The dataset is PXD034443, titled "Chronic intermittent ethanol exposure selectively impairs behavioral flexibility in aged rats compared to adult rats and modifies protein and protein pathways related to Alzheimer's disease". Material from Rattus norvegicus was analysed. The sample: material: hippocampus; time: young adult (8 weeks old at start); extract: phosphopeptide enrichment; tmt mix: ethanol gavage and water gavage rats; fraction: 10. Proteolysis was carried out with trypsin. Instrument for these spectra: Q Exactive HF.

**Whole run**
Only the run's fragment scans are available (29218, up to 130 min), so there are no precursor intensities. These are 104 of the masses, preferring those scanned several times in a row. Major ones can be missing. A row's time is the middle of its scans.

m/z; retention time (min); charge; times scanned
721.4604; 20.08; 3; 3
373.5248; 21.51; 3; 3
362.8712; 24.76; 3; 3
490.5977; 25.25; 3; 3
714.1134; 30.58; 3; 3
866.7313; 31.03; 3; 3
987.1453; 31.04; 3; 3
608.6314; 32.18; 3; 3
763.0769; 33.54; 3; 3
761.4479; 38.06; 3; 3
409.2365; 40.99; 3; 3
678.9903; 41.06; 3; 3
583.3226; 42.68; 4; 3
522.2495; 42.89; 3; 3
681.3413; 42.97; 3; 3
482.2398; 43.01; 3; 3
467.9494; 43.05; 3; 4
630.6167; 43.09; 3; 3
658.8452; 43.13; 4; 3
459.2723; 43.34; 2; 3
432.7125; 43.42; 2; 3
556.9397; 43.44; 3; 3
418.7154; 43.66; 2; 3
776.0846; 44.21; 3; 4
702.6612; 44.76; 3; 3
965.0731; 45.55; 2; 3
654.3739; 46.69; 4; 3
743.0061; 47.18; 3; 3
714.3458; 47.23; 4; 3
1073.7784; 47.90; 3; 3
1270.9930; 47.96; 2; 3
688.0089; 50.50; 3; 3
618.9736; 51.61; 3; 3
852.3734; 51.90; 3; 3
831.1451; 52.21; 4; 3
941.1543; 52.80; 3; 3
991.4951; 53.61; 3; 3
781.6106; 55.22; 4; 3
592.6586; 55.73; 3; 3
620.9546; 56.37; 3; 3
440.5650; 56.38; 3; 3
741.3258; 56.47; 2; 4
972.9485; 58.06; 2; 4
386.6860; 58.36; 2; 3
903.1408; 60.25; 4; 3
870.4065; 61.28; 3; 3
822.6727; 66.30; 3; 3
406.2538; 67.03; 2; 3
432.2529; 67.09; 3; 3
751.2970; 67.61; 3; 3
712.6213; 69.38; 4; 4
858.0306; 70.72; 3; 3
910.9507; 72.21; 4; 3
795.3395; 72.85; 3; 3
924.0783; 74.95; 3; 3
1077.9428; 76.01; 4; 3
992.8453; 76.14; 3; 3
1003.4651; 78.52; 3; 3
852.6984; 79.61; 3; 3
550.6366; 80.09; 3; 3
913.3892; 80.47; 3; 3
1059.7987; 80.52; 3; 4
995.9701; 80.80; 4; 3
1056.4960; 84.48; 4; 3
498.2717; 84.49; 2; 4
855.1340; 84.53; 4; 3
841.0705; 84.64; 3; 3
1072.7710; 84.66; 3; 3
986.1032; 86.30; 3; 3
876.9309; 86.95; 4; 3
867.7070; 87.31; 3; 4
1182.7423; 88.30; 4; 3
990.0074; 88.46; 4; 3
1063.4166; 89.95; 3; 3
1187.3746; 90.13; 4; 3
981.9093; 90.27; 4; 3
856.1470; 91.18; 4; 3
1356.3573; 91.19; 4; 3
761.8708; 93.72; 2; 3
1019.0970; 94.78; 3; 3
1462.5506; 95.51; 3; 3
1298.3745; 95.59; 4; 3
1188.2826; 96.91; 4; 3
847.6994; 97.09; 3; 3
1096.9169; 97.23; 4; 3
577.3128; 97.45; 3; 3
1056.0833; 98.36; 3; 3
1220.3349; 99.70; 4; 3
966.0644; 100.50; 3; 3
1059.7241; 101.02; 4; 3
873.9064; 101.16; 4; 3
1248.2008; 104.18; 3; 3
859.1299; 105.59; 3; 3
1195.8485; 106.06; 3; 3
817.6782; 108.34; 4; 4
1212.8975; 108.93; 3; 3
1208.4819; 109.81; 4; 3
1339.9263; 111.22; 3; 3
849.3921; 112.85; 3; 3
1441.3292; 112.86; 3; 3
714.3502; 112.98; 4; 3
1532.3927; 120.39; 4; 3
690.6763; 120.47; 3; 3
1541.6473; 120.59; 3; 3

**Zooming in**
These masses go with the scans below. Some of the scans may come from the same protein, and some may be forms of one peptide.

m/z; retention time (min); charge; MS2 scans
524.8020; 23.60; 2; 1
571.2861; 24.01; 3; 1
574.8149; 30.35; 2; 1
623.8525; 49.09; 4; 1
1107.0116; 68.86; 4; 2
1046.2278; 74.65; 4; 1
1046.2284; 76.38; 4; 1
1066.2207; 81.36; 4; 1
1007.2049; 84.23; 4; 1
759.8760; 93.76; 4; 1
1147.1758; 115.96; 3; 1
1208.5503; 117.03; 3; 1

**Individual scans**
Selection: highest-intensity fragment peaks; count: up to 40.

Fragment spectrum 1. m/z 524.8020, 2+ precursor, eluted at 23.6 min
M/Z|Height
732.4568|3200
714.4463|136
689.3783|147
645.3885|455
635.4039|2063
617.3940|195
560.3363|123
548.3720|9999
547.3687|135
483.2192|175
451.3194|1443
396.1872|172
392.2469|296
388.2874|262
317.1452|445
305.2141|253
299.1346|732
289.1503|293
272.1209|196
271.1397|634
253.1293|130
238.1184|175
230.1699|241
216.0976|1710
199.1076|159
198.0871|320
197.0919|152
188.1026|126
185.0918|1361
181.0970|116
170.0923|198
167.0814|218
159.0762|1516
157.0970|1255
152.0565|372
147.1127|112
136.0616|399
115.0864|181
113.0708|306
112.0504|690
Peptide: TGGTPSPK[+304.2071] (confidence 0.99)
From: Protein bassoon (Bsn, O88778)
Assignments: [(548.3720, "y2"), (732.4568, "y4"), (635.4039, "y3"), (216.0976, "b3"), (159.0762, "b2"), (451.3194, "y1"), (185.0918, "PS internal"), (157.0970, "PS-28 internal"), (299.1346, "b4-18"), (317.1452, "b4"), (198.0871, "b3-18"), (289.1503, "a4"), (305.2141, "whole tag"), (167.0814, "PS-18 internal"), (617.3940, "y3-18"), (483.2192, "b6-18"), (396.1872, "b5-18"), (199.1076, "TP internal"), (714.4463, "y4-18"), (188.1026, "a3"), (181.0970, "TP-18 internal")]

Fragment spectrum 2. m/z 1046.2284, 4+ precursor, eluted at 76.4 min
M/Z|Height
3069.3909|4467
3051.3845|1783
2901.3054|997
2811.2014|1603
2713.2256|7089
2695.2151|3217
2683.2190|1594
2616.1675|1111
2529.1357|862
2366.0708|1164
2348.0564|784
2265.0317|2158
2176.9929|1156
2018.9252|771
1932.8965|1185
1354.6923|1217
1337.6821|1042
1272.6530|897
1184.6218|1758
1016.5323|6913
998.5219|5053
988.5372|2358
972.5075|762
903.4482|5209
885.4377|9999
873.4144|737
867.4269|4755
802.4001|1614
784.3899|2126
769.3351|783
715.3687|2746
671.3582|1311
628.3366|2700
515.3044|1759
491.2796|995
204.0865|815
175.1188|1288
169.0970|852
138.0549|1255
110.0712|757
Peptide: [+304.2071]-GEHSSTLPASTPSYTSGTSPTSLSSLEEDSDSS[+79.9663]PSRR (confidence 0.65) or [+304.2071]-GEHSSTLPASTPSYTSGTSPTSLSSLEEDSDS[+79.9663]SPSRR (confidence 0.20)
The doubt is over which residue is modified.
From: Protein bassoon (Bsn, O88778)
Assignments, assuming the first: [(885.4377, "b6-18"), (1016.5323, "b7"), (903.4482, "b6"), (998.5219, "b7-18"), (715.3687, "b4"), (628.3366, "b3"), (988.5372, "a7"), (784.3899, "b5-18"), (515.3044, "y4"), (1184.6218, "b9"), (802.4001, "b5"), (671.3582, "y6-98"), (175.1188, "y1"), (1354.6923, "b11-18"), (2176.9929, "y21-98"), (491.2796, "b2"), (169.0970, "PA internal"), (769.3351, "y6"), (2018.9252, "y19-98"), (110.0712, "imm H"), (873.4144, "y8-98")]

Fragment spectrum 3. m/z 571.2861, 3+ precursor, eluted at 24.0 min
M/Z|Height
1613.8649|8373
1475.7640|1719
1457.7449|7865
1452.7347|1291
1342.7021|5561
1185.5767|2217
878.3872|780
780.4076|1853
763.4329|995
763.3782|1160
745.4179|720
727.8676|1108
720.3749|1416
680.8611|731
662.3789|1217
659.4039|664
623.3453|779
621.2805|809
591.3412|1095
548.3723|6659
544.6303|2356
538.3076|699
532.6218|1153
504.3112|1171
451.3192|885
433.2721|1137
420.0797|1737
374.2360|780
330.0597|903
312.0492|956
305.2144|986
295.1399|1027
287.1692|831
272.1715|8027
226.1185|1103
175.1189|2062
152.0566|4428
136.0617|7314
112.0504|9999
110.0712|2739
Peptide: [+304.2071]-QASATAPGRES[+79.9663]PR (confidence 0.99)
From: Protein bassoon (Bsn, O88778)
Assignments: [(272.1715, "y2"), (1342.7021, "b11-98"), (175.1189, "y1"), (780.4076, "y7-98"), (720.3749, "b12-98(2+)"), (662.3789, "b4"), (504.3112, "b2"), (433.2721, "b1"), (226.1185, "APG internal"), (591.3412, "b3"), (763.4329, "b5"), (305.2144, "whole tag"), (878.3872, "y7"), (745.4179, "b5-18")]

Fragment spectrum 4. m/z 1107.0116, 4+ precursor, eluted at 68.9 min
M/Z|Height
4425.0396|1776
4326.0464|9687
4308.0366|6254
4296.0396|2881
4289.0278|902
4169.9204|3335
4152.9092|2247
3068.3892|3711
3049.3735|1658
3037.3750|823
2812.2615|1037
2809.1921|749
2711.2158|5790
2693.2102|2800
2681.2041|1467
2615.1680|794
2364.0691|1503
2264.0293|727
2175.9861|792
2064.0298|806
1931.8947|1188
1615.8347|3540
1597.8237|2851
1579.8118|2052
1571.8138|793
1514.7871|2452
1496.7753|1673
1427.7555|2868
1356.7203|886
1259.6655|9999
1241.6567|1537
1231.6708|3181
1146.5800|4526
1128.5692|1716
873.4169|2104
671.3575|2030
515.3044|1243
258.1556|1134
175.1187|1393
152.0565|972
Peptide: [+304.2071]-SRGEHSSTLPASTPSYTSGTSPTSLSSLEEDSDSS[+79.9663]PSRR (confidence 0.75) or [+304.2071]-SRGEHSSTLPASTPSYTSGTSPTSLSSLEEDSDS[+79.9663]SPSRR (confidence 0.10)
The doubt is over which residue is modified.
From: Protein bassoon (Bsn, O88778)
Assignments, assuming the first: [(1259.6655, "b9"), (1146.5800, "b8"), (3068.3892, "y30-98"), (1615.8347, "b13"), (1231.6708, "a9"), (1427.7555, "b11"), (1597.8237, "b13-18"), (1514.7871, "b12"), (4152.9092, "b38-98"), (873.4169, "y8-98"), (671.3575, "y6-98"), (4425.0396, "parent"), (1128.5692, "b8-18"), (1496.7753, "b12-18"), (1241.6567, "b9-18"), (175.1187, "y1"), (515.3044, "y4"), (1931.8947, "y18-98"), (258.1556, "y4(2+)"), (1356.7203, "b10"), (2064.0298, "b17"), (2615.1680, "y25-98"), (2264.0293, "y22-98")]

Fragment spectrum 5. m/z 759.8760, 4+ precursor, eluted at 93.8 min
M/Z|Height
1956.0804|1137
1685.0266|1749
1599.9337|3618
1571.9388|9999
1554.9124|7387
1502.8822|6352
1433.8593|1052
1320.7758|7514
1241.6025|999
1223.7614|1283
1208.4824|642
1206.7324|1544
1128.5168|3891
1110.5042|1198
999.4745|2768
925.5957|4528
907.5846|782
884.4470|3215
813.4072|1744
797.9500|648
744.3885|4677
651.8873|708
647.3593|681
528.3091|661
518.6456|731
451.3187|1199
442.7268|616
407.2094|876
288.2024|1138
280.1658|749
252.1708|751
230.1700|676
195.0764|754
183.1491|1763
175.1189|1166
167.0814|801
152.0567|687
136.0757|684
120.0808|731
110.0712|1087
Peptide: [+304.2071]-SK[+304.2071]TPPSNLS[+79.9663]PIEDAS[+79.9663]PTEELR (confidence 0.99)
From: Protein bassoon (Bsn, O88778)
Assignments: [(1320.7758, "b7"), (1502.8822, "b9-98"), (744.3885, "y6"), (925.5957, "b3"), (1128.5168, "y10-98"), (1599.9337, "b10-98"), (884.4470, "y8-98"), (999.4745, "y9-98"), (813.4072, "y7-98"), (1206.7324, "b6"), (175.1189, "y1"), (288.2024, "y2"), (1433.8593, "b8"), (1241.6025, "y11-98"), (407.2094, "y7-98(2+)"), (907.5846, "b3-18"), (651.8873, "b7-18(2+)"), (1208.4824, "y10-18"), (442.7268, "y8-98(2+)")]

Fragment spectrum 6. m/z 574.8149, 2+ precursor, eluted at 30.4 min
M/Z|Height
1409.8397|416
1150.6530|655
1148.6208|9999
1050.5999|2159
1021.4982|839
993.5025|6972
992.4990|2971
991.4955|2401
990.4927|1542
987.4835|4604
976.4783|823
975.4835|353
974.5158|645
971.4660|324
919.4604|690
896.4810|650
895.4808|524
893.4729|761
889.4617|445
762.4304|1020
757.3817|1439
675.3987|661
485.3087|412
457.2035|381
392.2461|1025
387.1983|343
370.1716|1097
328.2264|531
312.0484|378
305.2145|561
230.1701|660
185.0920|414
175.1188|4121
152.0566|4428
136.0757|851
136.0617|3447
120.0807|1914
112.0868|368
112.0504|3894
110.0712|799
Peptide: [+304.2071]-SPSVSPDR (confidence 0.95)
From: Protein bassoon (Bsn, O88778)
Assignments: [(1148.6208, "parent"), (175.1188, "y1"), (757.3817, "y7"), (370.1716, "y3-17"), (392.2461, "b1"), (762.4304, "b5"), (675.3987, "b4"), (974.5158, "b7"), (305.2145, "whole tag"), (457.2035, "y4-17"), (112.0868, "imm R-17"), (387.1983, "y3")]

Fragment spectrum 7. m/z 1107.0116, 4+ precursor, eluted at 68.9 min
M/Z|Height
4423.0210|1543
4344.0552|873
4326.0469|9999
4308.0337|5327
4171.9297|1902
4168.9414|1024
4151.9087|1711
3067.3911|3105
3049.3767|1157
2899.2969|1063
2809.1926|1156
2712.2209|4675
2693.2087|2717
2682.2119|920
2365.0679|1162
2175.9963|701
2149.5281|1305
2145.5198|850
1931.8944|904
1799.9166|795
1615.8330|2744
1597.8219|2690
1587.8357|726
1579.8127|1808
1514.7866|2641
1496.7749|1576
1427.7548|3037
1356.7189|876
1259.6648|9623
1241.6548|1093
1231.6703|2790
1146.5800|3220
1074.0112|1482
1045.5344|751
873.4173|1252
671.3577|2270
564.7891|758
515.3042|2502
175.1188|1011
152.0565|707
Peptide: [+304.2071]-SRGEHSSTLPASTPSYTSGTSPTSLSSLEEDSDSS[+79.9663]PSRR (confidence 0.75) or [+304.2071]-SRGEHSSTLPASTPSYTSGTSPTSLSSLEEDSDS[+79.9663]SPSRR (confidence 0.15)
The doubt is over which residue is modified.
From: Protein bassoon (Bsn, O88778)
Assignments, assuming the first: [(1259.6648, "b9"), (2712.2209, "y26-98"), (1146.5800, "b8"), (1427.7548, "b11"), (1231.6703, "a9"), (1615.8330, "b13"), (1597.8219, "b13-18"), (1514.7866, "b12"), (515.3042, "y4"), (671.3577, "y6-98"), (1496.7749, "b12-18"), (873.4173, "y8-98"), (2365.0679, "y23-98"), (1241.6548, "b9-18"), (175.1188, "y1"), (1931.8944, "y18-98"), (1356.7189, "b10"), (1799.9166, "b15"), (564.7891, "b8-18(2+)"), (1045.5344, "b7"), (1587.8357, "a13")]

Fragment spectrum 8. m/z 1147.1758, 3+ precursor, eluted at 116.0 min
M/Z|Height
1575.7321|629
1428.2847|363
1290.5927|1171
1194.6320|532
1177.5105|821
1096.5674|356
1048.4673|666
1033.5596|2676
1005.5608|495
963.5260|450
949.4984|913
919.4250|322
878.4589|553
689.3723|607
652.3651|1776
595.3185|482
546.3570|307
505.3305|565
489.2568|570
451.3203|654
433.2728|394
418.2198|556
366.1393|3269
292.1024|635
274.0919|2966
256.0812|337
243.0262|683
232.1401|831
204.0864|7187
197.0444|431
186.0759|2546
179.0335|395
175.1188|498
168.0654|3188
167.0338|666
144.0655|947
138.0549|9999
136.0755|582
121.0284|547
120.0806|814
Peptide: [+304.2071]-SIM[+15.9949]PEAFDS[+79.9663]DEELGDILEEDDSLAWGR (confidence 0.99)
From: a variant or close relative of Protein bassoon (Bsn, O88778)
Assignments: [(652.3651, "b3"), (1290.5927, "y11"), (949.4984, "b6"), (232.1401, "y2"), (1177.5105, "y10"), (120.0806, "imm F"), (1048.4673, "y9"), (1575.7321, "y14"), (689.3723, "y6"), (489.2568, "y4"), (505.3305, "b2"), (418.2198, "y3"), (878.4589, "b5"), (175.1188, "y1"), (1096.5674, "b7"), (919.4250, "y8")]

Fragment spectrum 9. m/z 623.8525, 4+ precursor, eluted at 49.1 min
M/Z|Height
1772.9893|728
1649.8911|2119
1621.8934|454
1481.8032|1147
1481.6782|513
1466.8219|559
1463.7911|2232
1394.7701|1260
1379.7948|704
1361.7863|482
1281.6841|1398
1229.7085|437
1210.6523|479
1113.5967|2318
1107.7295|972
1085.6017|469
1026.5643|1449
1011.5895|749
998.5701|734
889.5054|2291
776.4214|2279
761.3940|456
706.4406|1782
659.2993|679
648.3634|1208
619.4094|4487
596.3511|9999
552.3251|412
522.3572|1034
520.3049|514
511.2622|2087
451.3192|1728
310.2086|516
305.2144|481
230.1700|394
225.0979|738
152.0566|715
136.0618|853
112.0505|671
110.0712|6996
Peptide: [+304.2071]-SQQQLHSPALSPAHSPAK[+304.2071] (confidence 0.99)
From: Protein bassoon (Bsn, O88778)
Assignments: [(110.0712, "imm H"), (619.4094, "y3"), (1113.5967, "b7"), (889.5054, "b5"), (776.4214, "b4"), (1463.7911, "b11-18"), (1649.8911, "b13"), (706.4406, "y4"), (451.3192, "y1"), (1026.5643, "b6"), (1281.6841, "b9"), (1394.7701, "b10"), (648.3634, "b3"), (1481.8032, "b11"), (522.3572, "y2"), (1011.5895, "y7"), (225.0979, "HS internal"), (998.5701, "a6"), (1379.7948, "y11"), (1466.8219, "y12"), (310.2086, "y3(2+)"), (520.3049, "b2"), (1361.7863, "y11-18"), (305.2144, "whole tag"), (1210.6523, "b8"), (1085.6017, "a7"), (1621.8934, "a13")]

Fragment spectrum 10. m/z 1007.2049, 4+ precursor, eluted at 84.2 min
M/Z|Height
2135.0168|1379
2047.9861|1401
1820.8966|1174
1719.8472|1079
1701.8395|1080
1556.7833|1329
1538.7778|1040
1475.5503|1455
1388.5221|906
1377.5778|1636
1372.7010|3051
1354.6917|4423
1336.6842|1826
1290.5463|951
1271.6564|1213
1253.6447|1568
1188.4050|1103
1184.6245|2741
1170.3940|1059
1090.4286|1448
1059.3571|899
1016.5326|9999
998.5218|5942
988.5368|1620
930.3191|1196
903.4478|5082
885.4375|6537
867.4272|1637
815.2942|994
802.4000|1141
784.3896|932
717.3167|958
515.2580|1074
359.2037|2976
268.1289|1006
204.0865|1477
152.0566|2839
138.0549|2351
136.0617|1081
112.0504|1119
Peptide: [+304.2071]-GEHSSTLPASTPSYTSGTSPTSLSSLEEDSDSS[+79.9663]PSR (confidence 0.70) or [+304.2071]-GEHSSTLPASTPSYTSGTSPTSLSSLEEDSDS[+79.9663]SPSR (confidence 0.20)
The doubt is over which residue is modified.
From: Protein bassoon (Bsn, O88778)
Assignments, assuming the first: [(1016.5326, "b7"), (885.4375, "b6-18"), (998.5218, "b7-18"), (903.4478, "b6"), (1354.6917, "b11-18"), (1372.7010, "b11"), (359.2037, "y3"), (1184.6245, "b9"), (1377.5778, "y13-98"), (988.5368, "a7"), (1253.6447, "b10-18"), (1475.5503, "y13"), (1090.4286, "y10-98"), (2047.9861, "b18-18"), (2135.0168, "b19-18"), (1556.7833, "b13"), (1271.6564, "b10"), (930.3191, "y8"), (1820.8966, "b15"), (802.4000, "b5"), (1188.4050, "y10"), (1701.8395, "b14-18"), (1719.8472, "b14"), (515.2580, "y5-98"), (1170.3940, "y10-18"), (1538.7778, "b13-18"), (815.2942, "y7"), (717.3167, "y7-98"), (1290.5463, "y12-98"), (784.3896, "b5-18"), (1388.5221, "y12"), (1059.3571, "y9")]

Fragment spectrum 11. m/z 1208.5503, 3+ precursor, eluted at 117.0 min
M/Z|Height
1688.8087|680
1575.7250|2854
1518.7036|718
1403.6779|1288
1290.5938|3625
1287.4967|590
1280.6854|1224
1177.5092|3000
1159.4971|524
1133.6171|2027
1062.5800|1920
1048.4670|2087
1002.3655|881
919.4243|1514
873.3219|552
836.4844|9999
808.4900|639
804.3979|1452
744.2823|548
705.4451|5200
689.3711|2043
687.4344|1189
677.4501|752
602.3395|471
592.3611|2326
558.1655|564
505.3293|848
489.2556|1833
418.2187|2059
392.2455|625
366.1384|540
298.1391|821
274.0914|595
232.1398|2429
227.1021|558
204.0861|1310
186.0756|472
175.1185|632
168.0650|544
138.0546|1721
Against scan 8, the neutral mass is about 184.12 Da heavier. Recurring here: scan 8's y3, y4, y6, y8, y9, y10, y11 and y14. Shifted by that mass: scan 8's b3 to 836.4844 (b5 here), b5 to 1062.5800 (b7 here), b6 to 1133.6171 (b8 here), b7 to 1280.6854 (b9 here).
Peptide: [+304.2071]-SLSIMPEAFDS[+79.9663]DEELGDILEEDDSLAWGR (confidence 0.99)
From: a variant or close relative of Protein bassoon (Bsn, O88778)
Assignments: [(836.4844, "b5"), (705.4451, "b4"), (1290.5938, "y11"), (1177.5092, "y10"), (1575.7250, "y14"), (232.1398, "y2"), (592.3611, "b3"), (1048.4670, "y9"), (418.2187, "y3"), (689.3711, "y6"), (1133.6171, "b8"), (1062.5800, "b7"), (489.2556, "y4"), (919.4243, "y8"), (804.3979, "y7"), (1403.6779, "y12"), (1280.6854, "b9"), (687.4344, "b4-18"), (505.3293, "b2"), (298.1391, "PEA internal"), (677.4501, "a4"), (1518.7036, "y13"), (1688.8087, "y15"), (808.4900, "a5"), (175.1185, "y1"), (392.2455, "b1"), (227.1021, "PE internal"), (1159.4971, "y10-18"), (602.3395, "y5")]

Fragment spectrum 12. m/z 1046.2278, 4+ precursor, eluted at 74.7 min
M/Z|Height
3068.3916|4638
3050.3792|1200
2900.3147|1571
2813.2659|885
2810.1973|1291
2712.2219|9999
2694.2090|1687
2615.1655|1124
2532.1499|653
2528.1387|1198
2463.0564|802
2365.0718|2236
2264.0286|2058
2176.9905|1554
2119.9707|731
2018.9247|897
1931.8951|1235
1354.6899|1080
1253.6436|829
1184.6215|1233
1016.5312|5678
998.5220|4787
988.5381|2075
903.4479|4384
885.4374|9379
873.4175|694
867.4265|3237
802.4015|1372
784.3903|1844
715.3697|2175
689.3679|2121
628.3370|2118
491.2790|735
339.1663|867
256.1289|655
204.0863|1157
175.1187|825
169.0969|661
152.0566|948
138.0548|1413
Peptide: [+304.2071]-GEHSSTLPASTPSYTSGTSPTSLSSLEEDS[+79.9663]DSSPSRR (confidence 0.50) or [+304.2071]-GEHSSTLPASTPSYTSGTS[+79.9663]PTSLSSLEEDSDSSPSRR (confidence 0.15) or [+304.2071]-GEHSSTLPASTPSYTSGTSPTSLS[+79.9663]SLEEDSDSSPSRR (confidence 0.05) or [+304.2071]-GEHSSTLPASTPSYTSGTSPTS[+79.9663]LSSLEEDSDSSPSRR (confidence 0.05)
The doubt is over which residue is modified.
From: Protein bassoon (Bsn, O88778), if the peptide is right
Assignments, assuming the first: [(2712.2219, "y26-98"), (885.4374, "b6-18"), (1016.5312, "b7"), (998.5220, "b7-18"), (3068.3916, "y30-98"), (903.4479, "b6"), (2365.0718, "y23-98"), (715.3697, "b4"), (689.3679, "y6"), (628.3370, "b3"), (988.5381, "a7"), (2264.0286, "y22-98"), (784.3903, "b5-18"), (2900.3147, "y28-98"), (2176.9905, "y21-98"), (802.4015, "b5"), (2810.1973, "y26"), (1931.8951, "y18-98"), (1184.6215, "b9"), (2528.1387, "y24-98"), (2615.1655, "y25-98"), (1354.6899, "b11-18"), (2018.9247, "y19-98"), (2813.2659, "y27-98"), (1253.6436, "b10-18"), (175.1187, "y1"), (2463.0564, "y23"), (491.2790, "b2"), (2119.9707, "y20-98"), (873.4175, "y8-98"), (169.0969, "PA internal"), (256.1289, "PAS internal")]

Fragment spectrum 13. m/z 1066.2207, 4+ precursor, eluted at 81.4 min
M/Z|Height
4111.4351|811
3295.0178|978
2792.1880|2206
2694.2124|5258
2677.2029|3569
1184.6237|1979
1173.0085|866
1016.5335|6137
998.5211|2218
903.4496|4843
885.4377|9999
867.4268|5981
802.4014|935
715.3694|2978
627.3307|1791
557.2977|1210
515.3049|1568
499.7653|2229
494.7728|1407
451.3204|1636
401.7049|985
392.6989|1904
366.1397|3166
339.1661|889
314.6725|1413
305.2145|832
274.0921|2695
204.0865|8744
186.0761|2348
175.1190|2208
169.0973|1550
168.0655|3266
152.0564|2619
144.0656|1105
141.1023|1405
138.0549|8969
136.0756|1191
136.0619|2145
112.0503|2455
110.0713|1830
Peptide: [+304.2071]-GEHSSTLPAS[+79.9663]TPSYTSGTSPTSLSSLEEDSDSS[+79.9663]PSRR (confidence 0.15) or [+304.2071]-GEHSSTLPASTPSYTSGTS[+79.9663]PTSLSSLEEDSDS[+79.9663]SPSRR (confidence 0.10) or [+304.2071]-GEHSSTLPAS[+79.9663]TPSYTSGTS[+79.9663]PTSLSSLEEDSDSSPSRR (confidence 0.05) or [+304.2071]-GEHSSTLPASTPSYTSGTSPTSLSSLEEDSDS[+79.9663]S[+79.9663]PSRR (confidence 0.05)
The doubt is over which residue is modified.
From: Protein bassoon (Bsn, O88778), if the peptide is right
Assignments, assuming the first: [(885.4377, "b6-18"), (1016.5335, "b7"), (903.4496, "b6"), (715.3694, "b4"), (499.7653, "b7-18(2+)"), (998.5211, "b7-18"), (175.1190, "y1"), (2792.1880, "y26-18"), (1184.6237, "b9"), (392.6989, "b5-18(2+)"), (110.0713, "imm H"), (627.3307, "b10-98(2+)"), (515.3049, "y4"), (169.0973, "PA internal"), (314.6725, "b3(2+)"), (141.1023, "PA-28 internal"), (557.2977, "b8(2+)"), (136.0756, "imm Y"), (401.7049, "b5(2+)"), (802.4014, "b5"), (305.2145, "whole tag")]

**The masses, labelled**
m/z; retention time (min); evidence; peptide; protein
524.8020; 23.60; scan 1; TGGTPSPK[+304.2071]; Bsn
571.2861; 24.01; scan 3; [+304.2071]-QASATAPGRES[+79.9663]PR; Bsn
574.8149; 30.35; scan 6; [+304.2071]-SPSVSPDR; Bsn
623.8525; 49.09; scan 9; [+304.2071]-SQQQLHSPALSPAHSPAK[+304.2071]; Bsn
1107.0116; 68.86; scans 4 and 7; [+304.2071]-SRGEHSSTLPASTPSYTSGTSPTSLSSLEEDSDSS[+79.9663]PSRR (site uncertain); Bsn
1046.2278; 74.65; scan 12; [+304.2071]-GEHSSTLPASTPSYTSGTSPTSLSSLEEDS[+79.9663]DSSPSRR (only a guess); Bsn, if the peptide is right
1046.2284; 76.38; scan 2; [+304.2071]-GEHSSTLPASTPSYTSGTSPTSLSSLEEDSDSS[+79.9663]PSRR (site uncertain); Bsn
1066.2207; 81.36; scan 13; [+304.2071]-GEHSSTLPAS[+79.9663]TPSYTSGTSPTSLSSLEEDSDSS[+79.9663]PSRR (only a guess); Bsn, if the peptide is right
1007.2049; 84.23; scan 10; [+304.2071]-GEHSSTLPASTPSYTSGTSPTSLSSLEEDSDSS[+79.9663]PSR (site uncertain); Bsn
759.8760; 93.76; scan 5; [+304.2071]-SK[+304.2071]TPPSNLS[+79.9663]PIEDAS[+79.9663]PTEELR; Bsn
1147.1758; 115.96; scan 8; [+304.2071]-SIM[+15.9949]PEAFDS[+79.9663]DEELGDILEEDDSLAWGR; a variant or close relative of Bsn
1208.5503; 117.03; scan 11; [+304.2071]-SLSIMPEAFDS[+79.9663]DEELGDILEEDDSLAWGR; a variant or close relative of Bsn

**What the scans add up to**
- Scans 1, 2, 3, 4, 5, 6, 7, 8, 9, 10 and 11: 10 peptides of Protein bassoon (Bsn, O88778) or of its close relatives. Scans 12 and 13 may belong here too.